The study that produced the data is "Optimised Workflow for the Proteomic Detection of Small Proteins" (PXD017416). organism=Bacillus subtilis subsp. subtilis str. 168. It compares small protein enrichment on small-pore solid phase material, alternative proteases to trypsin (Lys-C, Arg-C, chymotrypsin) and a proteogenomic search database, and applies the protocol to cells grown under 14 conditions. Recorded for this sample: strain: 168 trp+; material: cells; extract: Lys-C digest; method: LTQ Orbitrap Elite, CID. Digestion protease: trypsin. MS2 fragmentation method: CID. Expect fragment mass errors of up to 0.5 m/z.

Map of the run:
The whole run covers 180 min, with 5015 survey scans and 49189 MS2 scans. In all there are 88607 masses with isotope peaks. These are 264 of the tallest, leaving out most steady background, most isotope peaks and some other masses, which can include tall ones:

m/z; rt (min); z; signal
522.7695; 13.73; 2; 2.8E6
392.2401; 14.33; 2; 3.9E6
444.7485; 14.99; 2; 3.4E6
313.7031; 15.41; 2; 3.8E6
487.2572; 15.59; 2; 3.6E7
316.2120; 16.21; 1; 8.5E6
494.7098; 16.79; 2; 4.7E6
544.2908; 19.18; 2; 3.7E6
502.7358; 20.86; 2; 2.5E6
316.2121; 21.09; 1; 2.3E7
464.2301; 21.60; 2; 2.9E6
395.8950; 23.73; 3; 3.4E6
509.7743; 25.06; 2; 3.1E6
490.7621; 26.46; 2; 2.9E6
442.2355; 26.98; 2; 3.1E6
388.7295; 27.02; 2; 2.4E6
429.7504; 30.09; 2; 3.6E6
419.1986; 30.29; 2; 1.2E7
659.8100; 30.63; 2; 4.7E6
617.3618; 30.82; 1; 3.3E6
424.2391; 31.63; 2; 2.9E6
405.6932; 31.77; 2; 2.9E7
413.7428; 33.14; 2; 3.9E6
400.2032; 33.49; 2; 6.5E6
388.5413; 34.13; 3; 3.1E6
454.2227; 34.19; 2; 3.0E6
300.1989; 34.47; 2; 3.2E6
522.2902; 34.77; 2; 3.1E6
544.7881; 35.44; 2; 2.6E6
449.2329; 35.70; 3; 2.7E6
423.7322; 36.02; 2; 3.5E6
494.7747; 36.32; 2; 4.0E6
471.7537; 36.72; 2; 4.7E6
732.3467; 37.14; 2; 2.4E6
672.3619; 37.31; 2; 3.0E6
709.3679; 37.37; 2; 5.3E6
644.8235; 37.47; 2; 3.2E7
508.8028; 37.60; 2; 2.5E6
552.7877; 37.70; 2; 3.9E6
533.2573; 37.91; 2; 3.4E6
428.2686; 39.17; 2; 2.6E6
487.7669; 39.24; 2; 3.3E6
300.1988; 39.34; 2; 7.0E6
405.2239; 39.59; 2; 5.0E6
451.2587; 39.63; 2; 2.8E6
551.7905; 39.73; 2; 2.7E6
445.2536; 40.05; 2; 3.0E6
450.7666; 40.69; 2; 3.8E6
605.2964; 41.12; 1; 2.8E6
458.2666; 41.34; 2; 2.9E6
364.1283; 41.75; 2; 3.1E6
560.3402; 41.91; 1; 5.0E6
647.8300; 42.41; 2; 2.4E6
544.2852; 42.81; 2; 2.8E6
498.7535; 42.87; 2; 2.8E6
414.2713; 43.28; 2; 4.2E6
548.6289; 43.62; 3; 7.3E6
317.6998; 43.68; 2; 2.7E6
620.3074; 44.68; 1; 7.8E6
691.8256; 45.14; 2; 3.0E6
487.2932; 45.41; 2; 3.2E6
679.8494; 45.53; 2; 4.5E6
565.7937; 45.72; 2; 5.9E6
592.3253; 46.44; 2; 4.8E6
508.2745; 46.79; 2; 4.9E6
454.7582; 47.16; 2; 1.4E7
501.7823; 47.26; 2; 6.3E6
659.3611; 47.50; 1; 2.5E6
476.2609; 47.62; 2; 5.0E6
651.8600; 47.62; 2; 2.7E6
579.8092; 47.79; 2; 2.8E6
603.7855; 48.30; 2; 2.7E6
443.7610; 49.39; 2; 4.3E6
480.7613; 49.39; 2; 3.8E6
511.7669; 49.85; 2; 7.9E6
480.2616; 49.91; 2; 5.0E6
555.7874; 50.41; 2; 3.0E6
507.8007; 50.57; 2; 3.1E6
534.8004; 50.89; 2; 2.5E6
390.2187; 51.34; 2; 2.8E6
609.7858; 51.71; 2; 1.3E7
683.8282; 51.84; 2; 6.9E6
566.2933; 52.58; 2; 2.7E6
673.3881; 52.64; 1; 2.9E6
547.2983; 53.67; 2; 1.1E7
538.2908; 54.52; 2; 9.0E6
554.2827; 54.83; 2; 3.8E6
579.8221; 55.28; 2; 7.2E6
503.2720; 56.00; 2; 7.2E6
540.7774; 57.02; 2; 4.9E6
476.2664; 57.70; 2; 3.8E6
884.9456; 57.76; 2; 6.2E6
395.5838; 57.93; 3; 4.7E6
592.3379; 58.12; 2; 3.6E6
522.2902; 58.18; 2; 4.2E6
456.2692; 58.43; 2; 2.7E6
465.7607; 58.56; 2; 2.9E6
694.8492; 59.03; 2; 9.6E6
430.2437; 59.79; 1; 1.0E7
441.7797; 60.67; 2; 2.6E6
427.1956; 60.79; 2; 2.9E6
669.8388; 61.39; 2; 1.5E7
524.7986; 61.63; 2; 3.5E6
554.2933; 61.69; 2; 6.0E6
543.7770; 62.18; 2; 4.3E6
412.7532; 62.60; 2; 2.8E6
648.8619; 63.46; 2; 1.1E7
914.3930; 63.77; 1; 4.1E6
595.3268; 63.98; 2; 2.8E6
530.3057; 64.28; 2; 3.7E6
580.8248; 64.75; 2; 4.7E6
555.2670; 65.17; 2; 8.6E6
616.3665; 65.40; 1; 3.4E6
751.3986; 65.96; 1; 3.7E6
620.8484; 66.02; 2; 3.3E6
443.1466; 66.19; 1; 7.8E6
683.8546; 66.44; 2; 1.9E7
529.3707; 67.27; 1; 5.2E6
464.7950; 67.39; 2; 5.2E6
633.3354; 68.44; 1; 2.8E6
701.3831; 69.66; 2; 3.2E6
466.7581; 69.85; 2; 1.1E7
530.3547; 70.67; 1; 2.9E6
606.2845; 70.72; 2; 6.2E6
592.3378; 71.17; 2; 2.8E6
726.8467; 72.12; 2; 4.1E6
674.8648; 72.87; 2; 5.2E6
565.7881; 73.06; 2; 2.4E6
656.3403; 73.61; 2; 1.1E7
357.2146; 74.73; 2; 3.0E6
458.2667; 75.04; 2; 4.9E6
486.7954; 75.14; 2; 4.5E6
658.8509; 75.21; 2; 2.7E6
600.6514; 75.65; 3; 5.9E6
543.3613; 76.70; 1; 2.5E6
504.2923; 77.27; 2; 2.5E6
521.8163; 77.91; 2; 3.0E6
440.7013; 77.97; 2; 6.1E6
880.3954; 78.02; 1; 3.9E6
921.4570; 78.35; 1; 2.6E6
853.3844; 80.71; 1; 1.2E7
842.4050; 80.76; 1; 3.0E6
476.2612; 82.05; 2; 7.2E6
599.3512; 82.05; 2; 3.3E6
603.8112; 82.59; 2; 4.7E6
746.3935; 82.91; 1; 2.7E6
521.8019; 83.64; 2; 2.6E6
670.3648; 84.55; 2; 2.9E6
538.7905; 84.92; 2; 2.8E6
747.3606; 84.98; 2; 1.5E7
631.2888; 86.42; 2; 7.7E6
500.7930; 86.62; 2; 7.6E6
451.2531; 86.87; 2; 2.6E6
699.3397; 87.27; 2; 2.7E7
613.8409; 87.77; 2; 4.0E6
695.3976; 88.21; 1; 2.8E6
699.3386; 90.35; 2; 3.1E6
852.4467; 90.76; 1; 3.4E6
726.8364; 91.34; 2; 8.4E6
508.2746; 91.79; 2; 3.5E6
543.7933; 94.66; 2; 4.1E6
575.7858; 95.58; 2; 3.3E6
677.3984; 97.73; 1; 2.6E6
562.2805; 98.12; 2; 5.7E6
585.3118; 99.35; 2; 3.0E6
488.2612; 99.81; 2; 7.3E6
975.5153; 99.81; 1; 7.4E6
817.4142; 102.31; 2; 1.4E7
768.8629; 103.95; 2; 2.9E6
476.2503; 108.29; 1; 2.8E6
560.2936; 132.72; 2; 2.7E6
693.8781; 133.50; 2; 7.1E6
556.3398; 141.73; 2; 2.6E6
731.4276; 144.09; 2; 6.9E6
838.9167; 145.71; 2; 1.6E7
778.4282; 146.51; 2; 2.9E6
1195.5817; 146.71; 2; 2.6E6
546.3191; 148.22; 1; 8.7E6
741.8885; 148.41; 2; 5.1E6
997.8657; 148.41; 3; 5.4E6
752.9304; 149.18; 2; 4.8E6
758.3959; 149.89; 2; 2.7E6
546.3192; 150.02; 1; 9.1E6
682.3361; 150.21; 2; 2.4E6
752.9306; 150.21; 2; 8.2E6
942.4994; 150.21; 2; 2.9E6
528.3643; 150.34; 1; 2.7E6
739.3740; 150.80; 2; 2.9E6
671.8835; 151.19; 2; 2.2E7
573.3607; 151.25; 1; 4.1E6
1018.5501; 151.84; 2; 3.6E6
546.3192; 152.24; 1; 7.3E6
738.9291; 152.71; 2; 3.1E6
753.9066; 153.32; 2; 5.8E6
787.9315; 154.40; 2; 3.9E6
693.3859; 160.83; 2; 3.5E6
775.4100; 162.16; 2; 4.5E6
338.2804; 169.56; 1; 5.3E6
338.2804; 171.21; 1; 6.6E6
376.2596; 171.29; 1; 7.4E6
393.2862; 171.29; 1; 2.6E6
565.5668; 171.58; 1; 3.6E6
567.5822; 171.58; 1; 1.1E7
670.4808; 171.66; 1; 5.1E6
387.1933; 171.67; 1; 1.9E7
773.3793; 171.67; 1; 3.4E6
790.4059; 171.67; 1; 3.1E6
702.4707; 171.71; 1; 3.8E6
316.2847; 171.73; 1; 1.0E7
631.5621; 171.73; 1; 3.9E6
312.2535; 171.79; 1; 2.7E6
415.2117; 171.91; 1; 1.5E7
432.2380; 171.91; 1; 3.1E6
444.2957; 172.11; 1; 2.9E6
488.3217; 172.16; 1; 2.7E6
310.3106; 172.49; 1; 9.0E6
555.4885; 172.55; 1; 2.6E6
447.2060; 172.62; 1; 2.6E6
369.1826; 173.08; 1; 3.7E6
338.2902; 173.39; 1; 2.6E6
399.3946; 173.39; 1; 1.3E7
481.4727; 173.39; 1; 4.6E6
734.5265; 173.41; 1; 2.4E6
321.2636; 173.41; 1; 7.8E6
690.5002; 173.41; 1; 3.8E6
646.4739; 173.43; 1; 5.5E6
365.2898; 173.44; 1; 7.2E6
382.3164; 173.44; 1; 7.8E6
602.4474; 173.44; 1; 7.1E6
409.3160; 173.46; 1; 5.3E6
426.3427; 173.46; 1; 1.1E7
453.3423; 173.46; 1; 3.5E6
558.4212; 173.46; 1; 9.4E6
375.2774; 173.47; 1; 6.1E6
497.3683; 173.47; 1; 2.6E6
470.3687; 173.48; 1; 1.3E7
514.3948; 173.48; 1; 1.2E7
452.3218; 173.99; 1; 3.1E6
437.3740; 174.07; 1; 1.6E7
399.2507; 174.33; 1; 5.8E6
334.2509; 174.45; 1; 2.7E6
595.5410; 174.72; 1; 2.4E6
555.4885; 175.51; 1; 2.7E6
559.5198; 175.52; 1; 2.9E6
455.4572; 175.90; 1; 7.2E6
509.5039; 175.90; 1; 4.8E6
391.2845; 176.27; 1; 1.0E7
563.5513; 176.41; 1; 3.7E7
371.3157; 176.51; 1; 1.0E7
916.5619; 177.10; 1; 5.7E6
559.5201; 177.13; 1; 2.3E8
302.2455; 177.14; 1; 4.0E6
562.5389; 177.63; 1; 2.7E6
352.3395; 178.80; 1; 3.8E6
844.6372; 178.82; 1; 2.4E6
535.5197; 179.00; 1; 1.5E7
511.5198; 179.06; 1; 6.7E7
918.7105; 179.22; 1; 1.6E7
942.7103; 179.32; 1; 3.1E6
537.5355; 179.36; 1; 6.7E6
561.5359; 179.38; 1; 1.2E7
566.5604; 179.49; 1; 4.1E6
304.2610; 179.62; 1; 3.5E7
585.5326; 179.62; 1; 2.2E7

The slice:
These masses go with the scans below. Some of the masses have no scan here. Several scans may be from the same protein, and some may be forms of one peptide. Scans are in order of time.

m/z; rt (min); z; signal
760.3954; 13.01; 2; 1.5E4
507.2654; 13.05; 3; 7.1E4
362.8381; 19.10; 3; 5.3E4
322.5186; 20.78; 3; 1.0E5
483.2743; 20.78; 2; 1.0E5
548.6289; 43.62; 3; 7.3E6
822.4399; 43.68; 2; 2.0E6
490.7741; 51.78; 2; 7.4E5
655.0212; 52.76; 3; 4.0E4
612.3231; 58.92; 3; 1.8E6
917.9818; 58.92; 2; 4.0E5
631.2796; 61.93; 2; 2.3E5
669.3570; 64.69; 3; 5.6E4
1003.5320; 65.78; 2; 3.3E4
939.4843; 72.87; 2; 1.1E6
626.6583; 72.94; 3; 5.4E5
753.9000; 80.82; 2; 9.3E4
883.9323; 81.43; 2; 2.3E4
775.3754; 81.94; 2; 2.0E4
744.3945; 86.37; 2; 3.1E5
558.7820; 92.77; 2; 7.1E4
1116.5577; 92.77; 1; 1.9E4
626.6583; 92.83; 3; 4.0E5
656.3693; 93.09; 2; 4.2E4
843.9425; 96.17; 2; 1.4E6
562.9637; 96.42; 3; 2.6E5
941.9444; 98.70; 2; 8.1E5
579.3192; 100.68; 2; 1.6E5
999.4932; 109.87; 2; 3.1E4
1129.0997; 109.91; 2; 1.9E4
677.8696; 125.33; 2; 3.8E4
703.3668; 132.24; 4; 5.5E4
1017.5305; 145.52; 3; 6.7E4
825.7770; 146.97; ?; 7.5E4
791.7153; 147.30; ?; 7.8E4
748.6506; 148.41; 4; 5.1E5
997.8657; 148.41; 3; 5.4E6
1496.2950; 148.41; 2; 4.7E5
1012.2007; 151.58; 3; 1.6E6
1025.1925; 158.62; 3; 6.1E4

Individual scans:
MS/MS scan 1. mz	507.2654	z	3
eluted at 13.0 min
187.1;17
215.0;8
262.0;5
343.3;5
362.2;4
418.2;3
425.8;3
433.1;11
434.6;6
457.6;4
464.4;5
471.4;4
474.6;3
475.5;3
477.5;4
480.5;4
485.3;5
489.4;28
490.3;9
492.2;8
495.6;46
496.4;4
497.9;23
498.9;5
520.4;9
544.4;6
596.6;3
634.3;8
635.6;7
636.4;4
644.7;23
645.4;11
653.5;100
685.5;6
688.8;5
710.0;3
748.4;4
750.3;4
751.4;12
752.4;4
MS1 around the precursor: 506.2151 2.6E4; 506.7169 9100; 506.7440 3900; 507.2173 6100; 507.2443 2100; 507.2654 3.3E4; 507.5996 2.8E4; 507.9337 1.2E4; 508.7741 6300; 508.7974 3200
Peak assignments: 362.2 y3+ +SQK, 433.1 y4+ +A, 520.4 y5+ +S, 634.3 y6+ +N, 748.4 y7+ +N, 418.2 y8++ +S, 596.6 y11++ +RLS, 653.5 y12++ +N, 710.0 y13++ +L, 215.0 b2+ +TL, 485.3 b4+ +NR, 685.5 b6+ +LS, 544.4 b10++, 187.1 a2+, 644.7 y12-H2O++ or y12-NH3++
Likeliest peptide: TLNRLSSNNSASQK (firm)

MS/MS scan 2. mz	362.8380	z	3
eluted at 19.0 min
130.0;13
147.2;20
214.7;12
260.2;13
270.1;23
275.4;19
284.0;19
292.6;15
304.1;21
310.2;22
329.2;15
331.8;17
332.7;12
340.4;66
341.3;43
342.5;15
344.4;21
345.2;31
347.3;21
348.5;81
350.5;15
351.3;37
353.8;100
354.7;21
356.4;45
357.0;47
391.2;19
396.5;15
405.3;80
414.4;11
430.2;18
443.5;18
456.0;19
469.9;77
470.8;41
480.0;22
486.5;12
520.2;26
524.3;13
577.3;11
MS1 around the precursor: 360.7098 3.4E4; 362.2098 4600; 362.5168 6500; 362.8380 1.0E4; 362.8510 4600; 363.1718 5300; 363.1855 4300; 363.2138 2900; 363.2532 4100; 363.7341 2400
Peak assignments: 147.2 y1+ +K, 391.2 y3+ +LM, 520.2 y4+ +E, 329.2 y5++ +H, 430.2 b3+ +(carb)-DRD, 284.0 b4++ +H, 348.5 b5++ +E, 405.3 b6++ +L, 130.0 y1-NH3+, 260.2 y2-H2O+, 357.0 precursor-H2O+++
Likeliest peptide: (carb)-DRDHELMK (speculative)

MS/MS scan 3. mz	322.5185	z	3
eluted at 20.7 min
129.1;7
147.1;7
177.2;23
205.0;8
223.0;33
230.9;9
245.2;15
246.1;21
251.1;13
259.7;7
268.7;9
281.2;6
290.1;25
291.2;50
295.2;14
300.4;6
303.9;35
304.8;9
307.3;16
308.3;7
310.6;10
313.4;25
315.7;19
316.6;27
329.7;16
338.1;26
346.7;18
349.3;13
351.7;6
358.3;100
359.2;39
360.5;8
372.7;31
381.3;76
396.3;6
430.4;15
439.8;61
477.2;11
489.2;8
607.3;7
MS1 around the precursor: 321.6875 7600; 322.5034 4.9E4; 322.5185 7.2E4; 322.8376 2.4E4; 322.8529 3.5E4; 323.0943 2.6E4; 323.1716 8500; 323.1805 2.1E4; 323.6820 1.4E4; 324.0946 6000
Peak assignments: 147.1 y1+ +K, 246.1 y2+ +V, 430.4 y4+ +AL, 358.3 y6++ +RE, 439.8 y7++ +Y, 251.1 b2+ +SY, 268.7 b4++ +RE, 607.3 b5+ +A, 303.9 b5++, 129.1 y1-H2O+, 259.7 b4-H2O++, 295.2 b5-H2O++, 351.7 b6-H2O++, 223.0 a2+, 316.6 precursor-H2O+++
Likeliest peptide: SYREALVK (firm)

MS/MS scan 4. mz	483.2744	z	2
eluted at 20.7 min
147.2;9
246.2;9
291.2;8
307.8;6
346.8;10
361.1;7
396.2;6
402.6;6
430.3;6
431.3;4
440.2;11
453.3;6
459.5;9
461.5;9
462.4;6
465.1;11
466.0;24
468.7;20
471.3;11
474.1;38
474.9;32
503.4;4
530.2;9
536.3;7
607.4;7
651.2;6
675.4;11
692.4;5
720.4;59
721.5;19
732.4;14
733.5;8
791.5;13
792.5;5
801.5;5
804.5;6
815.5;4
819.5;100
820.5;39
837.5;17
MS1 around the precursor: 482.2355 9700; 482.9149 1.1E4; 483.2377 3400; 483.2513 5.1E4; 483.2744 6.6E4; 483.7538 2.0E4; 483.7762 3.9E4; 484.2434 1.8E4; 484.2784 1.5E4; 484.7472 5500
The same neutral mass as scan 3, in a different charge state and at about the same time. Recurring here: that scan's b5+, y1+, y2+ and y4+.
Peak assignments: 147.2 y1+ +K, 246.2 y2+ +V, 430.3 y4+ +AL, 536.3 b4+, 607.4 b5+ +A, 720.4 b6+ +L, 819.5 b7+ +V, 801.5 b7-H2O+, 692.4 a6+, 791.5 a7+, 474.1 precursor-H2O++, 721.5 b6+ iso1, 820.5 b7+ iso1
Likeliest peptide: SYREALVK (good)

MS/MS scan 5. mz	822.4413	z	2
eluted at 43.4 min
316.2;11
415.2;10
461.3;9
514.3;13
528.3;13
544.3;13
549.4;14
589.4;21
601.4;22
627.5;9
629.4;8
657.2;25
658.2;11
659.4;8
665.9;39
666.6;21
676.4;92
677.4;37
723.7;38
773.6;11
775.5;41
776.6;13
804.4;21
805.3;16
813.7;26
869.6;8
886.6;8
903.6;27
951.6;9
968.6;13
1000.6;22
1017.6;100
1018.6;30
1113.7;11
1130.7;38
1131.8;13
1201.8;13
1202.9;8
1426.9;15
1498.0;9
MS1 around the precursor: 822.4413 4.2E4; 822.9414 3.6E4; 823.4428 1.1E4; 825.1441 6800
Peak assignments: 589.4 y5+, 676.4 y6+ +S, 775.5 y7+ +V, 903.6 y8+ +Q, 1017.6 y9+ +N, 1130.7 y10+ +I, 1201.8 y11+ +A, 601.4 y11++, 665.9 y12++ +E, 723.7 y13++ +D, 514.3 b5+, 627.5 b6+ +I, 869.6 b8+ +NQ, 968.6 b9+ +V, 1426.9 b13+, 886.6 y8-NH3+, 1000.6 y9-NH3+, 1113.7 y10-NH3+, 951.6 b9-NH3+, 415.2 a4+, 813.7 precursor-H2O++, 677.4 y6+ iso1, 776.6 y7+ iso1, 1018.6 y9+ iso1, 1131.8 y10+ iso1, 1202.9 y11+ iso1
Likeliest peptide: VVDEAINQVSSQRAK (firm)

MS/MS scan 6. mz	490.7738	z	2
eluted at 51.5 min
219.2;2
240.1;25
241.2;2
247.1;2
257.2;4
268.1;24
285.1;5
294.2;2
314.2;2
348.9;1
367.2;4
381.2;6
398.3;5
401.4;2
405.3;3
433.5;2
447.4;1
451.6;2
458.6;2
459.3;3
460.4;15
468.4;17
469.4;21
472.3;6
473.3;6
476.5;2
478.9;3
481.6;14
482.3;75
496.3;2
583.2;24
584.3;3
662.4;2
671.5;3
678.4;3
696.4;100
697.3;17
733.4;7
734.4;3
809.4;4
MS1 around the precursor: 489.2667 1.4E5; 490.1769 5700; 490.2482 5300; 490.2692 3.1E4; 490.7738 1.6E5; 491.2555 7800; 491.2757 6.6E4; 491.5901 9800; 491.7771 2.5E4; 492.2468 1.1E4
Peak assignments: 468.4 y4+, 583.2 y5+ +D, 696.4 y6+ +L, 809.4 y7+ +L, 405.3 y7++, 285.1 b2+ +K(carb)L, 398.3 b3+ +L, 671.5 b6+ +DGT, 678.4 y6-H2O+, 268.1 b2-NH3+, 381.2 b3-NH3+, 257.2 a2+, 481.6 precursor-H2O++, 584.3 y5+ iso1, 697.3 y6+ iso1
Likeliest peptide: K(carb)LLDGTYK (tentative) / (carb)-KLLDGTYK (tentative)
Positional isomers that this scan does not fully resolve.

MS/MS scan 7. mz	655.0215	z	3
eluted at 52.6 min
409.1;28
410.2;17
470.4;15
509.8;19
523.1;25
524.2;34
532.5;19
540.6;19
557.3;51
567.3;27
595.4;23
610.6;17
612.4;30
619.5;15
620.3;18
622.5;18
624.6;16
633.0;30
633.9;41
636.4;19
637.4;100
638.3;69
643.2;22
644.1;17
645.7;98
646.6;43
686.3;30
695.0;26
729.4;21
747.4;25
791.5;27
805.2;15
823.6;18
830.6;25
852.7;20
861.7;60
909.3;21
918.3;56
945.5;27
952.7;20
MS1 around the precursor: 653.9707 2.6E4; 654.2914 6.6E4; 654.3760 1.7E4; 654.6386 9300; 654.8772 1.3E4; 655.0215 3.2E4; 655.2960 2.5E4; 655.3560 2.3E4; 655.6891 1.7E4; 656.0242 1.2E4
Peak assignments: 557.3 y5+, 729.4 y7+ +AT, 830.6 y8+ +T, 945.5 y9+ +D, 523.1 y10++ +V, 747.4 y14++, 805.2 y15++ +D, 861.7 y16++ +L, 918.3 y17++ +L, 470.4 b4+, 791.5 b7+ +GTY, 509.8 b9++ +KV, 567.3 b10++ +D, 695.0 b13-H2O++, 909.3 b17++ or y17-H2O++
Likeliest peptide: KLLDGTYKVDTATPANQK (firm)

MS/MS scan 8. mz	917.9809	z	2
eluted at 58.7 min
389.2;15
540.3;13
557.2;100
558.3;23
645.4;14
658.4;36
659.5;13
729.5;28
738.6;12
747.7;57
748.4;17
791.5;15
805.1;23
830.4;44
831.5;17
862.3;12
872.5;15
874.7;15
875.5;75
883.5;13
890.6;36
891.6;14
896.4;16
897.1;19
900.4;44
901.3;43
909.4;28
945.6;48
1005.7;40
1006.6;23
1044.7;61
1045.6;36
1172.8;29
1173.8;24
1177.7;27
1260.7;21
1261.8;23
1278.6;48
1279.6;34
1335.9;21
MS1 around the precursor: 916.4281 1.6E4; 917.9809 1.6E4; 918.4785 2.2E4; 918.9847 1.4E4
Relative to scan 7, this peptide measures about 128.10 Da lighter. Shared peaks include that scan's y5+, y7+, y8+, y9+, y14++ and y15++.
Peak assignments: 389.2 y3+ +NQK, 557.2 y5+ +PA, 658.4 y6+ +T, 729.5 y7+ +A, 830.4 y8+ +T, 945.6 y9+ +D, 1044.7 y10+ +V, 1172.8 y11+ +K, 1335.9 y12+ +Y, 747.7 y14++ +GT, 805.1 y15++ +D, 791.5 b7+, 890.6 b8+ +V, 1005.7 b9+ +D, 1177.7 b11+ +TA, 1278.6 b12+ +T, 540.3 y5-NH3+, 738.6 y14-H2O++, 645.4 b6-H2O+, 872.5 b8-H2O+, 1260.7 b12-H2O+, 1261.8 b12-NH3+, 909.4 precursor-H2O++, 558.3 y5+ iso1, 659.5 y6+ iso1, 831.5 y8+ iso1, 891.6 b8+ iso1, 1006.6 b9+ iso1, 1045.6 y10+ iso1, 1173.8 y11+ iso1, 1279.6 b12+ iso1
Likeliest peptide: LLDGTYKVDTATPANQK (firm)

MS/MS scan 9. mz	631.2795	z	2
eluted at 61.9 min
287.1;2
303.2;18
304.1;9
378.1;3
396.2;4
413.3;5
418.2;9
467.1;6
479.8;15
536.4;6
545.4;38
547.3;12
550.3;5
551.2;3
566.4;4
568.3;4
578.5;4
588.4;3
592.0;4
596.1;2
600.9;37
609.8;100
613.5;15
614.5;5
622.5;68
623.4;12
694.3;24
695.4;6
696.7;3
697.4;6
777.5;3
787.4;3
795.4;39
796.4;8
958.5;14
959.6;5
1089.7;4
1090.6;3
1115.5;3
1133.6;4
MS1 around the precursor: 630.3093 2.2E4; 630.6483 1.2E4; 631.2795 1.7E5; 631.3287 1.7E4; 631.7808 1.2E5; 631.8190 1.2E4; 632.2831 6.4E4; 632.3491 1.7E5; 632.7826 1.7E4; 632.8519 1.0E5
Peak assignments: 303.2 y2+ +RK, 418.2 y3+ +D, 547.3 y4+ +E, 694.3 y5+ +F, 795.4 y6+ +T, 958.5 y7+ +Y, 479.8 y7++, 1089.7 y8+ +M, 545.4 y8++, 304.1 b2+ +(carb)-EM, 467.1 b3+ +Y, 568.3 b4+ +T, 1115.5 b8+, 777.5 y6-H2O+, 550.3 b4-H2O+, 697.4 b5-H2O+, 622.5 precursor-H2O++, 695.4 y5+ iso1, 796.4 y6+ iso1, 959.6 y7+ iso1, 1090.6 y8+ iso1
Likeliest peptide: (carb)-EMYTFEDRK (good)

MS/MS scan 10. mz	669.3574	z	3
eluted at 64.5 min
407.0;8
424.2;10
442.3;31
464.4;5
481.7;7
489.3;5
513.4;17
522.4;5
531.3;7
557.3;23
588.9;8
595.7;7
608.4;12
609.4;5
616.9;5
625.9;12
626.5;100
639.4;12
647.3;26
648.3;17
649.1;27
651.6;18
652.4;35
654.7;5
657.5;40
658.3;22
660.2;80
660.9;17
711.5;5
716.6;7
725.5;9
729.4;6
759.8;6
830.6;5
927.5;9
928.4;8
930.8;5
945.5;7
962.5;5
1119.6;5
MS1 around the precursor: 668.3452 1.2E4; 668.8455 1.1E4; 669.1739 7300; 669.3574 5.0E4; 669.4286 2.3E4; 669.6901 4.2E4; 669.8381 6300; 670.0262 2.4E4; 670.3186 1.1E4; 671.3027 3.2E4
Peak assignments: 557.3 y5+, 729.4 y7+ +AT, 830.6 y8+ +T, 513.4 b4+, 962.5 b8+, 588.9 b10++ +VD, 639.4 b11++ +T, 725.5 b13++ +AT, 930.8 b17++, 442.3 y4-H2O+, 711.5 y7-H2O+, 927.5 y9-H2O+, 464.4 y9-H2O++, 716.6 b13-H2O++
Likeliest peptide: (carb)-KLLDGTYKVDTATPANQK (speculative) / KLLDGTYK(carb)VDTATPANQK (speculative)
Positional isomers that this scan does not fully resolve.

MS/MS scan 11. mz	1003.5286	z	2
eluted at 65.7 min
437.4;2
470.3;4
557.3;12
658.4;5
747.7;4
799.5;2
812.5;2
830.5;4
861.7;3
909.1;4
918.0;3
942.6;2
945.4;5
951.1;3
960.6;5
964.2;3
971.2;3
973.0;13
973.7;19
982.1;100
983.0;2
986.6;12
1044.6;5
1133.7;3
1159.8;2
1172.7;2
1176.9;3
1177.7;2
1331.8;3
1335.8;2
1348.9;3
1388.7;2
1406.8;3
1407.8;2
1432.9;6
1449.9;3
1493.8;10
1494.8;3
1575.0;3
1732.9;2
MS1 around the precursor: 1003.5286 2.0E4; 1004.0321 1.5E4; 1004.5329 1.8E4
Against scan 7, the neutral mass is about 43.00 Da heavier. Shared peaks include scan 7's y5+, y8+, y14++, y16++ and y17++.
Peak assignments: 557.3 y5+, 658.4 y6+ +T, 830.5 y8+ +TA, 1172.7 y11+ +KVD, 1335.8 y12+ +Y, 1493.8 y14+ +GT, 747.7 y14++, 861.7 y16++ +LD, 918.0 y17++ +L, 1348.9 b12+, 1449.9 b13+ +T, 812.5 y8-H2O+, 909.1 y17-H2O++, 1331.8 b12-NH3+, 1432.9 b13-NH3+, 1494.8 y14+ iso1
Likeliest peptide: (carb)-KLLDGTYKVDTATPANQK (fair) / K(carb)LLDGTYKVDTATPANQK (speculative)
Positional isomers that this scan does not fully resolve.

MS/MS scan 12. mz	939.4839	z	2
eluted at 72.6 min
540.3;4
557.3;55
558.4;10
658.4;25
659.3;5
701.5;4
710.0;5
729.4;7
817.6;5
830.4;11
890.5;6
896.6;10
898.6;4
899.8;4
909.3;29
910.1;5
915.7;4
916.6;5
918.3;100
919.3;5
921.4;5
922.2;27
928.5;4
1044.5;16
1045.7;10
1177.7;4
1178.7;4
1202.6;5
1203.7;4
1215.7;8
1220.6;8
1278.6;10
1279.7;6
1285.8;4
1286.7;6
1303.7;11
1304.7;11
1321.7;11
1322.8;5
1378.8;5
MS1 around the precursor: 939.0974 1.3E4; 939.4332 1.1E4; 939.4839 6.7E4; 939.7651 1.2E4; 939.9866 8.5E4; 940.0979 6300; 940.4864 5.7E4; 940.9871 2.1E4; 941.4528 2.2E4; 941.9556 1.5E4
Compared with scan 8, the neutral mass is about 43.01 Da heavier. Shared peaks include scan 8's y5+, y6+, y7+, y8+ and y10+. Moved by the same mass: scan 8's b11+ to 1220.6, b12+ to 1321.7, y11+ to 1215.7, y12+ to 1378.8.
Peak assignments: 557.3 y5+, 658.4 y6+ +T, 729.4 y7+ +A, 830.4 y8+ +T, 1044.5 y10+ +VD, 1215.7 y11+ +K(carb), 1378.8 y12+ +Y, 1220.6 b11+, 1321.7 b12+ +T, 540.3 y5-NH3+, 928.5 y9-NH3+, 916.6 b8-NH3+, 1202.6 b11-H2O+, 1303.7 b12-H2O+, 1304.7 b12-NH3+, 558.4 y5+ iso1, 659.3 y6+ iso1, 1045.7 y10+ iso1, 1322.8 b12+ iso1
Likeliest peptide: LLDGTYK(carb)VDTATPANQK (good)

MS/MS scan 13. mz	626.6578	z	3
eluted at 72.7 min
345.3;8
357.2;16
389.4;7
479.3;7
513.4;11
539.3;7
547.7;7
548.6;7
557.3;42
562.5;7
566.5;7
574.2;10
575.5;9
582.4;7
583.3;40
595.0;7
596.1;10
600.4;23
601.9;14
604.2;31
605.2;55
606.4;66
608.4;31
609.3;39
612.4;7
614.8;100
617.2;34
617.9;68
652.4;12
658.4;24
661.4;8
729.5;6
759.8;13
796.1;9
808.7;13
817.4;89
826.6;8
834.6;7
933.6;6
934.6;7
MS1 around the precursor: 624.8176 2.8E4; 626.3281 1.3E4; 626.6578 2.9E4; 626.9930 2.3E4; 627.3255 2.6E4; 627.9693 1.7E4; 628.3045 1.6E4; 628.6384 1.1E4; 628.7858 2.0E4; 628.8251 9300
Same neutral mass as scan 12, in a different charge state and at about the same time. The peaks in common include that scan's y5+, y6+ and y7+.
Peak assignments: 557.3 y5+, 658.4 y6+ +T, 729.5 y7+ +A, 608.4 y11++, 826.6 y15++, 834.6 b7+, 933.6 b8+ +V, 575.5 b10++ +DT, 661.4 b12++ +AT, 539.3 y5-H2O+, 566.5 b10-H2O++, 601.9 b11-H2O++, 652.4 b12-H2O++, 817.4 b7-NH3+ or y15-H2O++
Likeliest peptide: LLDGTYK(carb)VDTATPANQK (fair) / (carb)-LLDGTYKVDTATPANQK (speculative)
Positional isomers that this scan does not fully resolve.

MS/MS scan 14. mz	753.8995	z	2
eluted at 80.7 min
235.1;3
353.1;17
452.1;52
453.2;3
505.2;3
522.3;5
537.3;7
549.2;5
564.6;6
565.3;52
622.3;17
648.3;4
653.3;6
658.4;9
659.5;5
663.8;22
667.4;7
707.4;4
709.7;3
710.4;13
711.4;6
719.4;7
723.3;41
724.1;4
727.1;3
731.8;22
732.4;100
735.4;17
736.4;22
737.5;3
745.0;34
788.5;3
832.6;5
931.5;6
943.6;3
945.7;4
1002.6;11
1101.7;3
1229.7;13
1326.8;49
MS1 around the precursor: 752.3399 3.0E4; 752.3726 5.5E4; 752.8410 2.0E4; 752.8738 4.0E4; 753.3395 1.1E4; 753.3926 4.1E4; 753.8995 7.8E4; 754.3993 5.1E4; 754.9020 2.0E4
Peak assignments: 549.2 y5+, 648.3 y6+ +V, 719.4 y7+ +A, 832.6 y8+ +L, 931.5 y9+ +V, 1002.6 y10+ +A, 1101.7 y11+ +V, 1229.7 y13+ +GA, 1326.8 y14+ +P, 663.8 y14++, 505.2 b5+, 788.5 b8+ +AVL, 745.0 precursor-H2O++
Likeliest peptide: (carb)-HPGAVAVLAVTDEGK (good)

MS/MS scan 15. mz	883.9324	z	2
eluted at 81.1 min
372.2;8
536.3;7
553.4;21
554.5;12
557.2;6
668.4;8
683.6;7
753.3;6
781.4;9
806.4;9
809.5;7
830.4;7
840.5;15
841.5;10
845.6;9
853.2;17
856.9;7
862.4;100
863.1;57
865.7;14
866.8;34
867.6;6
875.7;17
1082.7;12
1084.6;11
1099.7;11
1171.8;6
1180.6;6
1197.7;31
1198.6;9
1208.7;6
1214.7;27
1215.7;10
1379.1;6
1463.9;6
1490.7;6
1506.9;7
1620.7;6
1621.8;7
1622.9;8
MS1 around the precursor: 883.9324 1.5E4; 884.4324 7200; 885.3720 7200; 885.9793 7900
Peak assignments: 668.4 y5+, 781.4 y6+ +I, 1084.6 y9+ +SSE, 1197.7 y10+ +I, 683.6 b6+, 1099.7 b10+, 1214.7 b11+ +D, 1506.9 b13+ +YE, 1620.7 b14+ +N, 372.2 y3-H2O+, 536.3 y4-NH3+, 1180.6 y10-NH3+, 753.3 b7-NH3+, 840.5 b8-NH3+, 1082.7 b10-NH3+, 553.4 y4+ or b5-NH3+, 841.5 b8-NH3+ iso1, 1198.6 y10+ iso1, 1215.7 b11+ iso1, 1621.8 b14+ iso1
Likeliest peptide: (carb)-LREAGISSEIDYENK (fair)

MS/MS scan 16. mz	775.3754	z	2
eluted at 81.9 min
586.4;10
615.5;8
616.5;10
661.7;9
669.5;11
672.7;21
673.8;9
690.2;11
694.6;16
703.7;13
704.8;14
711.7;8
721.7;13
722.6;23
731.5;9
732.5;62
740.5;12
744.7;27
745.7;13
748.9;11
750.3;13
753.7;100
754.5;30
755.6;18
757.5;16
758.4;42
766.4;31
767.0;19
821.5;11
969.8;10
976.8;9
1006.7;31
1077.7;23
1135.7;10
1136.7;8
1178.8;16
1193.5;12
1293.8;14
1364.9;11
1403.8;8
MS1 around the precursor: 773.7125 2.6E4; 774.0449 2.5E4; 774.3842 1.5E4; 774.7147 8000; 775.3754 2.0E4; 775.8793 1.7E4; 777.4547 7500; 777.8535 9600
Peak assignments: 1006.7 y9+, 1077.7 y10+ +A, 1178.8 y11+ +T, 1293.8 y12+ +D, 1364.9 y13+ +A, 1403.8 b14+, 766.4 precursor-H2O++
Likeliest peptide: NAADTADIGFDAQLK (firm)

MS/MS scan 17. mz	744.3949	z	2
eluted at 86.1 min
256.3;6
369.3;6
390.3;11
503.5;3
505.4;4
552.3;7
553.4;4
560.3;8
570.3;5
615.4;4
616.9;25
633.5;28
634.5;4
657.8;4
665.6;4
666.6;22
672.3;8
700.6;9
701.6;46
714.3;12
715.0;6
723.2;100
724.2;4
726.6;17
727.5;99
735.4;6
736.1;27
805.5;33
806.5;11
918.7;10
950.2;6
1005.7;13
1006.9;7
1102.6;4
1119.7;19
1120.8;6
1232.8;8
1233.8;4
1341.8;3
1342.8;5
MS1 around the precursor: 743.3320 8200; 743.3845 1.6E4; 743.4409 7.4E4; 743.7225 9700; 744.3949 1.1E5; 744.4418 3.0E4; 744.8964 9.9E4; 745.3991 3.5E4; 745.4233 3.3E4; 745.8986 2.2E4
Peak assignments: 390.3 y3+ +SRK, 505.4 y4+ +D, 633.5 y5+ +Q, 805.5 y7+ +GD, 918.7 y8+ +L, 1005.7 y9+ +S, 503.5 y9++, 1119.7 y10+ +N, 560.3 y10++, 1232.8 y11+ +I, 616.9 y11++, 666.6 y12++ +V, 256.3 b2+ +(carb)-LV, 369.3 b3+ +I, 1341.8 b12+, 615.4 y5-H2O+, 1102.6 y10-NH3+, 665.6 b6-H2O+, 634.5 y5+ iso1, 806.5 y7+ iso1, 1120.8 y10+ iso1, 1233.8 y11+ iso1
Likeliest peptide: (carb)-LVINSLGDQDSRK (good)

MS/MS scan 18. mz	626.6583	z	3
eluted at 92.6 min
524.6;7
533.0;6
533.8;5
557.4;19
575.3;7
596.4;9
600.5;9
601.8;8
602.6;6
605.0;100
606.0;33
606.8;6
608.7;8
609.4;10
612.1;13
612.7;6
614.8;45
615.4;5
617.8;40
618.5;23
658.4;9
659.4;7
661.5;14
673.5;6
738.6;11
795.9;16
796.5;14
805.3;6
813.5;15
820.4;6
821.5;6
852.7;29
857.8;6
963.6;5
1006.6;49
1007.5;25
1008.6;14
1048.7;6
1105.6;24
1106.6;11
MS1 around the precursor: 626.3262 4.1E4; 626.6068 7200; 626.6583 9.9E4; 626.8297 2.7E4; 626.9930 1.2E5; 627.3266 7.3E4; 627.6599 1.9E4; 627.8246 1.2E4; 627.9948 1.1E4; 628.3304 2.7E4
Peak assignments: 557.4 y5+, 658.4 y6+ +T, 1048.7 b9+, 575.3 b10++ +T, 661.5 b12++ +AT, 738.6 y14-H2O++, 795.9 y15-H2O++, 852.7 y16-H2O++
Likeliest peptide: (carb)-LLDGTYKVDTATPANQK (speculative)

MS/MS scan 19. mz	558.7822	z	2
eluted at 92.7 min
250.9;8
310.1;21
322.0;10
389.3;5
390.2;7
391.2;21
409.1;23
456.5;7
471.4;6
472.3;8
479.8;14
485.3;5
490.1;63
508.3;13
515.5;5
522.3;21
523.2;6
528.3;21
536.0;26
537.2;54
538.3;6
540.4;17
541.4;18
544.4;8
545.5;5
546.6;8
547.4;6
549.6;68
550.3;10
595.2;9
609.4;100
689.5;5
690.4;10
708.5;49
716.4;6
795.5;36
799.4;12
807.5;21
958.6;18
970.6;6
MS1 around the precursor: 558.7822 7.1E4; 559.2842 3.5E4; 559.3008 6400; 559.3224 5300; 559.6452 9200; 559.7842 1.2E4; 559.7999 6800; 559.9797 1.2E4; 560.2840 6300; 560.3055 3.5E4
Peak assignments: 310.1 y2+ +YK, 522.3 y4+ +LV, 609.4 y5+ +S, 708.5 y6+ +V, 795.5 y7+ +S, 958.6 y8+ +Y, 479.8 y8++, 322.0 b2+ +(carb)-DY, 508.3 b4+ +SV, 595.2 b5+ +S, 807.5 b7+ +LV, 970.6 b8+ +Y, 389.3 y7-H2O++, 490.1 b4-H2O+, 391.2 b3-H2O+ or y3-H2O+, 409.1 b3+ or y3+, 690.4 b6-H2O+ or y6-H2O+, 549.6 precursor-H2O++, 523.2 y4+ iso1
Likeliest peptide: (carb)-DYSVSLVYK (good)

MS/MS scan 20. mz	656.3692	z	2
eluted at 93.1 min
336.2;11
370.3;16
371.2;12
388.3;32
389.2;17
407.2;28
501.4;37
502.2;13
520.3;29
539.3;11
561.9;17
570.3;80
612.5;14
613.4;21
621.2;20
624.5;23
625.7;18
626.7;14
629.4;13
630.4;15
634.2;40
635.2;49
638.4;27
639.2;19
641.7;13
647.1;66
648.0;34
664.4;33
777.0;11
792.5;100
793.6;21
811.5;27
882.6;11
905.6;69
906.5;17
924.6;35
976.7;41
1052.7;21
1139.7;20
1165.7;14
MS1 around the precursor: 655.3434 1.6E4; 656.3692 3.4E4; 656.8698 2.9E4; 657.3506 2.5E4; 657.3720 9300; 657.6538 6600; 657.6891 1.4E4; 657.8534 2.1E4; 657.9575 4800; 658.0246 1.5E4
Peak assignments: 388.3 y3+ +QLK, 501.4 y4+ +L, 664.4 y5+ +Y, 792.5 y6+ +Q, 905.6 y7+ +I, 976.7 y8+ +A, 1139.7 y9+ +Y, 570.3 y9++, 336.2 b3+ +TAY, 407.2 b4+ +A, 520.3 b5+ +I, 811.5 b7+ +QY, 924.6 b8+ +L, 1052.7 b9+ +Q, 1165.7 b10+ +L, 370.3 y3-H2O+, 630.4 b6-H2O+, 647.1 precursor-H2O++, 502.2 y4+ iso1, 793.6 y6+ iso1
Likeliest peptide: TAYAIQYLQLK (firm)

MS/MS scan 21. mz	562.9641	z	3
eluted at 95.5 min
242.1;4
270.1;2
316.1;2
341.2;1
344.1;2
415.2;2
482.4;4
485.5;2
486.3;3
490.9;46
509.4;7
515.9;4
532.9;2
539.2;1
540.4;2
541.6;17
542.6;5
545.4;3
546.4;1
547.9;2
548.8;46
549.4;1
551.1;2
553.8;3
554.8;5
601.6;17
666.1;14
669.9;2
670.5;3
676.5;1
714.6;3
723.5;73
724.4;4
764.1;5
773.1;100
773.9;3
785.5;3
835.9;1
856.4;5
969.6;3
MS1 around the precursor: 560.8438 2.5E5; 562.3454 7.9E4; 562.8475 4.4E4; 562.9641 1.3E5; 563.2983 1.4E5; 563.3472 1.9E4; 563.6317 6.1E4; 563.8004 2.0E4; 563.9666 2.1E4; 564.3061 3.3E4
Peak assignments: 509.4 y9++, 601.6 y11++ +AI, 666.1 y12++ +E, 723.5 y13++ +D, 773.1 y14++ +V, 515.9 y14+++, 242.1 b2+ +(carb)-VV, 486.3 b4+ +DE, 670.5 b6+ +AI, 764.1 y14-H2O++
Likeliest peptide: (carb)-VVDEAINQVSSQRAK (speculative)

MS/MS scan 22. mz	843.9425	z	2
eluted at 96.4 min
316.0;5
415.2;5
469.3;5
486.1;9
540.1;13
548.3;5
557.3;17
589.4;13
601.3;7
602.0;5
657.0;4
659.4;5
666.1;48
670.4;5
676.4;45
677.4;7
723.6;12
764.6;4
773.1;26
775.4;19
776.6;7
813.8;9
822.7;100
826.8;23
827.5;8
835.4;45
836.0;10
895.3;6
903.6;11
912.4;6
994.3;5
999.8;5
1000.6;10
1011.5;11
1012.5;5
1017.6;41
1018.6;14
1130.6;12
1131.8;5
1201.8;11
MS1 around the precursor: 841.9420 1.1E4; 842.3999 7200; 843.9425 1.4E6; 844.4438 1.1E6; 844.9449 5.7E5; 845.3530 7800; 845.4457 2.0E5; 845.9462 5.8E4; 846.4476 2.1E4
Against scan 5, the neutral mass is about 43.00 Da heavier. Shared peaks include scan 5's y7+, y8+, y9+, y10+, y11+, y11++, y12++ and y13++. Shifted by that mass: scan 5's b5+ to 557.3, b6+ to 670.4, b8+ to 912.4, b9+ to 1011.5.
Peak assignments: 589.4 y5+, 676.4 y6+ +S, 775.4 y7+ +V, 903.6 y8+ +Q, 1017.6 y9+ +N, 1130.6 y10+ +I, 1201.8 y11+ +A, 601.3 y11++, 666.1 y12++ +E, 723.6 y13++ +D, 773.1 y14++ +V, 486.1 b4+, 557.3 b5+ +A, 670.4 b6+ +I, 912.4 b8+ +NQ, 1011.5 b9+ +V, 659.4 y6-NH3+, 1000.6 y9-NH3+, 657.0 y12-H2O++, 469.3 b4-NH3+, 895.3 b8-NH3+, 835.4 precursor-H2O++, 677.4 y6+ iso1, 776.6 y7+ iso1, 1012.5 b9+ iso1, 1018.6 y9+ iso1, 1131.8 y10+ iso1
Likeliest peptide: (carb)-VVDEAINQVSSQRAK (good)

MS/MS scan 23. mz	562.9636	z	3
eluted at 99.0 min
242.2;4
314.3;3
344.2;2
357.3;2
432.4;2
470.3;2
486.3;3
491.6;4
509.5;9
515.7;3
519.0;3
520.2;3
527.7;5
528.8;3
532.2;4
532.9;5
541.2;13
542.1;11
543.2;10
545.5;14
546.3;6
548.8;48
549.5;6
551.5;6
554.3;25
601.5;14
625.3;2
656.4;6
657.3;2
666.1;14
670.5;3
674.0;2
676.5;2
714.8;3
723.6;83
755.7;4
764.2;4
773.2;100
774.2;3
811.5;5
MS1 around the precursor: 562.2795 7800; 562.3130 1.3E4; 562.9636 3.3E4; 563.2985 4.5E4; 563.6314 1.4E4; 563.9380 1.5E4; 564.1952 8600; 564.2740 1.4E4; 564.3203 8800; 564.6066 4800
Peak assignments: 676.5 y6+, 509.5 y9++ +NQV, 601.5 y11++ +AI, 666.1 y12++ +E, 723.6 y13++ +D, 773.2 y14++ +V, 242.2 b2+ +(carb)-VV, 486.3 b4+ +DE, 670.5 b6+ +AI, 541.2 b10-H2O++ or b10-NH3++
Likeliest peptide: (carb)-VVDEAINQVSSQRAK (speculative)

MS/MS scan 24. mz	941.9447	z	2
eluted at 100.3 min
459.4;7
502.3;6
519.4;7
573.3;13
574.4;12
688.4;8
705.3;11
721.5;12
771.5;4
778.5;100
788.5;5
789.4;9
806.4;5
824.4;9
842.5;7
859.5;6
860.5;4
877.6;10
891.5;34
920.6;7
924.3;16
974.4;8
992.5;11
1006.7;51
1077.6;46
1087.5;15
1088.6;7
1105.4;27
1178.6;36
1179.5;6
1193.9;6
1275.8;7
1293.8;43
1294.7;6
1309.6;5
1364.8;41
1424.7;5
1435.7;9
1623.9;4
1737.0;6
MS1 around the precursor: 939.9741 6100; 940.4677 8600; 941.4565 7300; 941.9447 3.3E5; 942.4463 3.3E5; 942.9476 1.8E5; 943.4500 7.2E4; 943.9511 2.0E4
Relative to scan 16, this peptide measures about 333.14 Da heavier. Shared peaks include that scan's y9+, y10+, y11+, y12+ and y13+. Shifted by that mass: that scan's b14+ to 1737.0 (b17+ here).
Peak assignments: 459.4 y4+, 721.5 y6+ +FD, 778.5 y7+ +G, 891.5 y8+ +I, 1006.7 y9+ +D, 1077.6 y10+ +A, 1178.6 y11+ +T, 1293.8 y12+ +D, 1364.8 y13+ +A, 1435.7 y14+ +A, 519.4 b5+, 705.3 b7+ +AD, 806.4 b8+ +T, 877.6 b9+ +A, 992.5 b10+ +D, 1105.4 b11+ +I, 1309.6 b13+ +GF, 1424.7 b14+ +D, 1623.9 b16+ +AQ, 1737.0 b17+ +L, 1275.8 y12-H2O+, 502.3 b5-NH3+, 573.3 b6-NH3+, 688.4 b7-NH3+, 788.5 b8-H2O+, 789.4 b8-NH3+, 859.5 b9-H2O+, 974.4 b10-H2O+, 1087.5 b11-H2O+, 824.4 y16-H2O++ or y16-NH3++, 1179.5 y11+ iso1, 1294.7 y12+ iso1
Likeliest peptide: FADNAADTADIGFDAQLK (firm)

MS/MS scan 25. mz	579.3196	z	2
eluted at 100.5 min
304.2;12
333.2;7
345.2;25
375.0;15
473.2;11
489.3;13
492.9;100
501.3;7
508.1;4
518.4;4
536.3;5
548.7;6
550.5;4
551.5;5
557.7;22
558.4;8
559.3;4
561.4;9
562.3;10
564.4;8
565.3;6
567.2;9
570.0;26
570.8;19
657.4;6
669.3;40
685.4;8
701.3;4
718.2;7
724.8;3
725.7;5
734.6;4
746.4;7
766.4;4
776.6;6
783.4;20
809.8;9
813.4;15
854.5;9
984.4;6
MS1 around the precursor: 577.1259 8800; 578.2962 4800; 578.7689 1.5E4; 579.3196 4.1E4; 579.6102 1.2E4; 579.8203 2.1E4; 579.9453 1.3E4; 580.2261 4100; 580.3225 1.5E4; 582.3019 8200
Peak assignments: 345.2 y3+ +PTK, 473.2 y4+ +Q, 669.3 y6+ +PV, 783.4 y7+ +N, 854.5 y8+ +A, 501.3 y9++ +F, 304.2 b2+ +(carb)-LF, 489.3 b4+ +AN, 685.4 b6+ +PV, 813.4 b7+ +Q, 766.4 y7-NH3+, 984.4 y9-NH3+, 657.4 a6+
Likeliest peptide: (carb)-LFANPVQPTK (good)

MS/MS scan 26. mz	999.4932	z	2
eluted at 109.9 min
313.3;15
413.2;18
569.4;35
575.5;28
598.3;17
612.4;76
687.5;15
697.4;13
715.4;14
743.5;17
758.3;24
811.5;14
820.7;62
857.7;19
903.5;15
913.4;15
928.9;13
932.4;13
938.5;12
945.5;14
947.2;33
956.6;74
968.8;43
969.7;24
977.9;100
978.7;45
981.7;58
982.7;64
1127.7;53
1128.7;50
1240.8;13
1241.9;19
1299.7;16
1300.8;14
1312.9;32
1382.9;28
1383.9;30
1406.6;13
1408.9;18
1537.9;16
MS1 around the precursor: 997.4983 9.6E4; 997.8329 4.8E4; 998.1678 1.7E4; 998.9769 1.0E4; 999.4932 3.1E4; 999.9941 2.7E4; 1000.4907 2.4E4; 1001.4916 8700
Peak assignments: 575.5 y5+, 903.5 y8+ +VND, 1127.7 y10+ +HS, 1240.8 y11+ +L, 1382.9 y13+ +AA, 820.7 y16++ +GSI, 913.4 y18++ +AD, 687.5 b7+, 758.3 b8+ +A, 598.3 b6-H2O+, 1406.6 b14-NH3+
Likeliest peptide: (carb)-EADGSIAALHSVNDLDVTK (good)

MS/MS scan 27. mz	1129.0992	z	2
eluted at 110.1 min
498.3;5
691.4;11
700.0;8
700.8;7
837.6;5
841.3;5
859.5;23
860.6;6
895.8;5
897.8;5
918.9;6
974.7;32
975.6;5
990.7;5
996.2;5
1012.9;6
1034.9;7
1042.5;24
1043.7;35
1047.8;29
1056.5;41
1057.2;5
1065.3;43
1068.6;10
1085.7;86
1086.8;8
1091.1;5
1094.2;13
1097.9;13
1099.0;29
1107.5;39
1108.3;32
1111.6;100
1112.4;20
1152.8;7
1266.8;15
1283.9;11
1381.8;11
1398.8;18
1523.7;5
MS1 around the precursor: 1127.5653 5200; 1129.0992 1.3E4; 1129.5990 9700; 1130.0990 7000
Peak assignments: 859.5 y9+, 974.7 y10+ +D, 1111.6 b10+, 1283.9 b12+ +GD, 1398.8 b13+ +D, 700.0 b13++, 1056.5 b21++, 1266.8 b12-NH3+, 1381.8 b13-NH3+, 1523.7 b15-NH3+, 1012.9 a9+, 860.6 y9+ iso1, 975.6 y10+ iso1, 1112.4 b10+ iso1
Likeliest peptide: (carb)-LSSGLRINRAGDDAAGLAISEK (speculative)

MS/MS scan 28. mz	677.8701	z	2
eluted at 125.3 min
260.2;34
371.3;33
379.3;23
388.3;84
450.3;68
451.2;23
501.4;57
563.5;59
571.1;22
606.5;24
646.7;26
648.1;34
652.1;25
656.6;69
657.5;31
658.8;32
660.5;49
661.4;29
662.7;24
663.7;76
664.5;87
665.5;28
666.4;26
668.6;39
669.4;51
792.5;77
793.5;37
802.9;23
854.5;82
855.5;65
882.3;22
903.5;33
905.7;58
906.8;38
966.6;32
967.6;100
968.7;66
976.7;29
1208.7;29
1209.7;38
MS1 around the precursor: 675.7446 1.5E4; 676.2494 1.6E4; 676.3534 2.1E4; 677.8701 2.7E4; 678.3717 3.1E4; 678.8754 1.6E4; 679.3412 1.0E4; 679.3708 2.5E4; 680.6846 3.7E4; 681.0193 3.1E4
Against scan 20, this peptide measures about 43.00 Da heavier. Shared peaks include scan 20's y3+, y4+, y5+, y6+, y7+ and y8+. Moved by the same mass: that scan's b3+ to 379.3, b4+ to 450.3, b5+ to 563.5, b7+ to 854.5, b8+ to 967.6.
Peak assignments: 260.2 y2+ +LK, 388.3 y3+ +Q, 501.4 y4+ +L, 664.5 y5+ +Y, 792.5 y6+ +Q, 905.7 y7+ +I, 976.7 y8+ +A, 379.3 b3+ +(carb)-TAY, 450.3 b4+ +A, 563.5 b5+ +I, 854.5 b7+ +QY, 967.6 b8+ +L, 1208.7 b10+ +QL, 669.4 precursor-H2O++, 451.2 b4+ iso1, 665.5 y5+ iso1, 793.5 y6+ iso1, 906.8 y7+ iso1, 968.7 b8+ iso1
Likeliest peptide: (carb)-TAYAIQYLQLK (good)

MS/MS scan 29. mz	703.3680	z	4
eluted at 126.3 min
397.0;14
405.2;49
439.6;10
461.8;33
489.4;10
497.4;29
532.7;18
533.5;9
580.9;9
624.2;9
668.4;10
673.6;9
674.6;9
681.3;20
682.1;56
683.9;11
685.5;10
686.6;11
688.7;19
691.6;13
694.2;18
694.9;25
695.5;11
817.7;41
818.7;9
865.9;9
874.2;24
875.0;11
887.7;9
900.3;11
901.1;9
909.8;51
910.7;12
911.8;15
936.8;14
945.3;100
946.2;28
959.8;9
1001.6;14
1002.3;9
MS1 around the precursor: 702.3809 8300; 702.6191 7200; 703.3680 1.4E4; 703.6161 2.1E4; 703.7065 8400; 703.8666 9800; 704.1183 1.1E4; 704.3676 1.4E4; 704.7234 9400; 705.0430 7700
Peak assignments: 817.7 y15++, 874.2 y16++ +L, 909.8 y17++ +A, 1001.6 y19++ +IA, 695.5 b5+, 405.2 b6++ +N, 497.4 b8++ +IA, 461.8 b7++ or y9++, 945.3 y18++ or b16++
Likeliest peptide: (carb)-MRINHNIAALNTLNRLSSNNSASQK (speculative)

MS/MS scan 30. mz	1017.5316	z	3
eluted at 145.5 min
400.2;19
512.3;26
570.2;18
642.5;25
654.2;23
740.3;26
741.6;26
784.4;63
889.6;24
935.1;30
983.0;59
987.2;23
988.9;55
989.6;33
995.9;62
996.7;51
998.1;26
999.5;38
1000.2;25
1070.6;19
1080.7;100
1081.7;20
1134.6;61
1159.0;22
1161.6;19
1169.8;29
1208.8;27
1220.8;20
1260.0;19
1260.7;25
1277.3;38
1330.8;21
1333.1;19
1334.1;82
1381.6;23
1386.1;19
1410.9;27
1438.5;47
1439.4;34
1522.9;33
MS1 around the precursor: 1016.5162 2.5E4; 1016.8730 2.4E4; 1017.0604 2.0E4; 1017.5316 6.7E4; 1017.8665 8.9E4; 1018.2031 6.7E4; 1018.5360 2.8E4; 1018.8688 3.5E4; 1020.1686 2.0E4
Peak assignments: 642.5 y5+, 741.6 y6+ +V, 1080.7 y9+ +PQN, 1208.8 y10+ +Q, 1134.6 y20++, 1169.8 y21++ +A, 1277.3 y23++ +SQ, 1334.1 y24++ +L, 784.4 b7+, 999.5 b9+ +SQ, 1070.6 b10+ +A, 1330.8 b12+ +M(ox)L, 512.3 y4-NH3+, 1438.5 b26++ or y26-H2O++, 1081.7 y9+ iso1
Likeliest peptide: (carb)-NNILSQASQAM(ox)LAQANQQPQNVLQLLR (tentative)

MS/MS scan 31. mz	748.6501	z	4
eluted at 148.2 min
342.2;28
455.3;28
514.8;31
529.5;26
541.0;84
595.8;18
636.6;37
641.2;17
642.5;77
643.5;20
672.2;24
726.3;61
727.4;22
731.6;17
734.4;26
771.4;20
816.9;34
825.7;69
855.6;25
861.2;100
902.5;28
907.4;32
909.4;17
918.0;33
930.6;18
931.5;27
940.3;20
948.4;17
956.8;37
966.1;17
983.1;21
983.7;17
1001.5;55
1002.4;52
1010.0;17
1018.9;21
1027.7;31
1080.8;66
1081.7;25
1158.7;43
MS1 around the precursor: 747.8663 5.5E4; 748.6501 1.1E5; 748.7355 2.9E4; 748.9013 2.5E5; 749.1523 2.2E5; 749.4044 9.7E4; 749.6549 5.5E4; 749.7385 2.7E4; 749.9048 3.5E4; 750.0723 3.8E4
Peak assignments: 529.5 y4+, 642.5 y5+ +L, 855.6 y7+ +NV, 983.7 y8+ +Q, 1080.8 y9+ +P, 541.0 y9++, 726.3 y12++ +NQQ, 825.7 y14++ +QA, 861.2 y15++ +A, 918.0 y16++ +L, 983.1 y17++ +M, 1018.9 y18++ +A, 342.2 b3+ +NNI, 455.3 b4+ +L, 1027.7 b10+, 1158.7 b11+ +M, 672.2 b13++ +LA, 771.4 b15++ +QA, 956.8 b18++ or b9+, 643.5 y5+ iso1, 1081.7 y9+ iso1
Likeliest peptide: NNILSQASQAMLAQANQQPQNVLQLLR (firm)

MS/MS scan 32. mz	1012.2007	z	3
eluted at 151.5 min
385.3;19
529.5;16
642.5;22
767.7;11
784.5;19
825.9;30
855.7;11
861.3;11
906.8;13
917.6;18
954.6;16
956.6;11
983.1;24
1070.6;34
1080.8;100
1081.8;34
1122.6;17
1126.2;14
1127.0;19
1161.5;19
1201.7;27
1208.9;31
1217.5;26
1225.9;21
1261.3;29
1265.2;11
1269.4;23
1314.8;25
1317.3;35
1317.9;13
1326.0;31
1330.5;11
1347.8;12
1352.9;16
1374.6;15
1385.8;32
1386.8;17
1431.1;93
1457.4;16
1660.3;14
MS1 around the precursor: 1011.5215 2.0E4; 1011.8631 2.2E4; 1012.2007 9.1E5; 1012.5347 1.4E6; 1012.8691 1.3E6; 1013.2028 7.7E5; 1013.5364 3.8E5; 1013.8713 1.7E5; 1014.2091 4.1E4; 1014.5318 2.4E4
Against scan 31, the neutral mass is about 43.01 Da heavier. Recurring here: that scan's y4+, y5+, y7+, y9+, y14++, y15++, y16++ and y17++. Moved by the same mass: that scan's b3+ to 385.3, b10+ to 1070.6, b11+ to 1201.7.
Peak assignments: 529.5 y4+, 642.5 y5+ +L, 855.7 y7+ +NV, 1080.8 y9+ +PQ, 1208.9 y10+ +Q, 825.9 y14++, 861.3 y15++ +A, 917.6 y16++ +L, 983.1 y17++ +M, 1126.2 y20++ +SQA, 1225.9 y22++ +QA, 1269.4 y23++ +S, 1326.0 y24++ +L, 385.3 b3+ +(carb)-NNI, 784.5 b7+, 1070.6 b10+ +SQA, 1201.7 b11+ +M, 1314.8 b12+ +L, 1385.8 b13+ +A, 1317.9 b24++, 1374.6 b25++ +L, 1431.1 b26++ +L, 1081.8 y9+ iso1, 1386.8 b13+ iso1
Likeliest peptide: (carb)-NNILSQASQAMLAQANQQPQNVLQLLR (fair)

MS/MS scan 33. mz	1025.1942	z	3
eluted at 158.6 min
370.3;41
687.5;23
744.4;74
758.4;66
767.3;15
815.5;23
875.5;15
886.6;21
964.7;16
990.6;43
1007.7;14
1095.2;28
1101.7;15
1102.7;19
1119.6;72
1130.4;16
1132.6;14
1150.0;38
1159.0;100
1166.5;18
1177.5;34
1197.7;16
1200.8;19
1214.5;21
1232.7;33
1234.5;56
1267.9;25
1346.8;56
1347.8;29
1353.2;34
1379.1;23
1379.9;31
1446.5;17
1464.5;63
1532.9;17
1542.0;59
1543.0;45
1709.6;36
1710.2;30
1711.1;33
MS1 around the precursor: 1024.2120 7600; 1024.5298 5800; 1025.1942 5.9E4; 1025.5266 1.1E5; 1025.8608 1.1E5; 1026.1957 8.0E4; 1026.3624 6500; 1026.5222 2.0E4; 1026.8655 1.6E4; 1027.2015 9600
Peak assignments: 687.5 y7+, 744.4 y8+ +G, 875.5 y9+ +M, 990.6 y10+ +D, 1119.6 y11+ +E, 1232.7 y12+ +I, 1346.8 y13+ +N, 1532.9 y15+ +SV, 767.3 y15++, 1130.4 y22++, 1159.0 y23++ +G, 370.3 b3+ +(carb)-NLV, 758.4 b6+ +FQI, 815.5 b7+ +G, 886.6 b8+ +A, 1542.0 b14+, 1379.1 b26++, 1464.5 b28++ +GI, 1101.7 y11-H2O+, 1102.7 y11-NH3+, 1347.8 y13+ iso1, 1543.0 b14+ iso1
Likeliest peptide: (carb)-NLVFQIGANATQQISVNIEDMGADALGIK (tentative)

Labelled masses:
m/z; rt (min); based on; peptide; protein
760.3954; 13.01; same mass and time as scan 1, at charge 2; TLNRLSSNNSASQK; hag
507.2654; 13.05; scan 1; TLNRLSSNNSASQK; hag
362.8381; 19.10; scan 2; (carb)-DRDHELMK (only a guess); hisS, if the peptide is right
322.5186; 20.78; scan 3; SYREALVK; hisS
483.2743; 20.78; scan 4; SYREALVK; hisS
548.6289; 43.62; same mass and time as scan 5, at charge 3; VVDEAINQVSSQRAK; hag
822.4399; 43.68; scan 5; VVDEAINQVSSQRAK; hag
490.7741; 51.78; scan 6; K(carb)LLDGTYK (site uncertain); hag
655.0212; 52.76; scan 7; KLLDGTYKVDTATPANQK; hag
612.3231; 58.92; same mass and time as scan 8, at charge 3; LLDGTYKVDTATPANQK; hag
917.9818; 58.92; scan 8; LLDGTYKVDTATPANQK; hag
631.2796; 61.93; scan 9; (carb)-EMYTFEDRK; hisS
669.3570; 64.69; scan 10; (carb)-KLLDGTYKVDTATPANQK (only a guess); hag, if the peptide is right
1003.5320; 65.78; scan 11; (carb)-KLLDGTYKVDTATPANQK (site uncertain); hag
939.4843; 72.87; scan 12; LLDGTYK(carb)VDTATPANQK; hag
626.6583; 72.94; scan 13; LLDGTYK(carb)VDTATPANQK (site uncertain); hag
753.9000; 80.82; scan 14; (carb)-HPGAVAVLAVTDEGK; nudF
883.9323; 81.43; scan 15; (carb)-LREAGISSEIDYENK (uncertain); hisS, if the peptide is right
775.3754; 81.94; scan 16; NAADTADIGFDAQLK; hag
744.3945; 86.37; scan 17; (carb)-LVINSLGDQDSRK; hisS
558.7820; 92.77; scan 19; (carb)-DYSVSLVYK; hisS
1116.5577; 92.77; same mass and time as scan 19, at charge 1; (carb)-DYSVSLVYK; hisS
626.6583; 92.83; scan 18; (carb)-LLDGTYKVDTATPANQK (only a guess); hag, if the peptide is right
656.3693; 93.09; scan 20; TAYAIQYLQLK; nudF
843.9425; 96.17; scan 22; (carb)-VVDEAINQVSSQRAK; hag
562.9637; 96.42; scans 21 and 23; (carb)-VVDEAINQVSSQRAK (only a guess); hag, if the peptide is right
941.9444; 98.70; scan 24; FADNAADTADIGFDAQLK; hag
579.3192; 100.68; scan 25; (carb)-LFANPVQPTK; hisS
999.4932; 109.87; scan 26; (carb)-EADGSIAALHSVNDLDVTK; hag
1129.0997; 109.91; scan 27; (carb)-LSSGLRINRAGDDAAGLAISEK (only a guess); hag, if the peptide is right
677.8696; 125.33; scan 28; (carb)-TAYAIQYLQLK; nudF
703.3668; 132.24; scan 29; (carb)-MRINHNIAALNTLNRLSSNNSASQK (only a guess); hag, if the peptide is right
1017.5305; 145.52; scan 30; (carb)-NNILSQASQAM(ox)LAQANQQPQNVLQLLR (only a guess); hag, if the peptide is right
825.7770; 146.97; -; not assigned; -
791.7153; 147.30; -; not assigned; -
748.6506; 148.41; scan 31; NNILSQASQAMLAQANQQPQNVLQLLR; hag
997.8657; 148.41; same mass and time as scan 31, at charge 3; NNILSQASQAMLAQANQQPQNVLQLLR; hag
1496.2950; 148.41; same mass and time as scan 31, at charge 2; NNILSQASQAMLAQANQQPQNVLQLLR; hag
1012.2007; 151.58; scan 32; (carb)-NNILSQASQAMLAQANQQPQNVLQLLR (uncertain); hag, if the peptide is right
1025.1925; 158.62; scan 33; (carb)-NLVFQIGANATQQISVNIEDMGADALGIK (only a guess); hag, if the peptide is right

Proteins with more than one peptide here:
- Scans 1, 5, 6, 7, 8, 11, 12, 13, 16, 22, 24, 26 and 31: 9 peptides of Flagellin (hag, P02968). These scans cover residues 12-25, 136-153, 183-234 and 278-304 of its 304 residues. Scans 10, 18, 21, 23, 27, 29, 30, 32 and 33 may belong here too.
- Scans 3, 4, 9, 17, 19 and 25: 5 peptides of Histidine--tRNA ligase (hisS, O32039). These scans cover residues 64-72, 95-104, 162-182 and 343-351 of its 424 residues. Scans 2 and 15 may belong here too.
- Scans 14, 20 and 28: 2 peptides of ADP-ribose pyrophosphatase (nudF, P54570). These scans cover residues 42-56 and 168-178 of its 185 residues.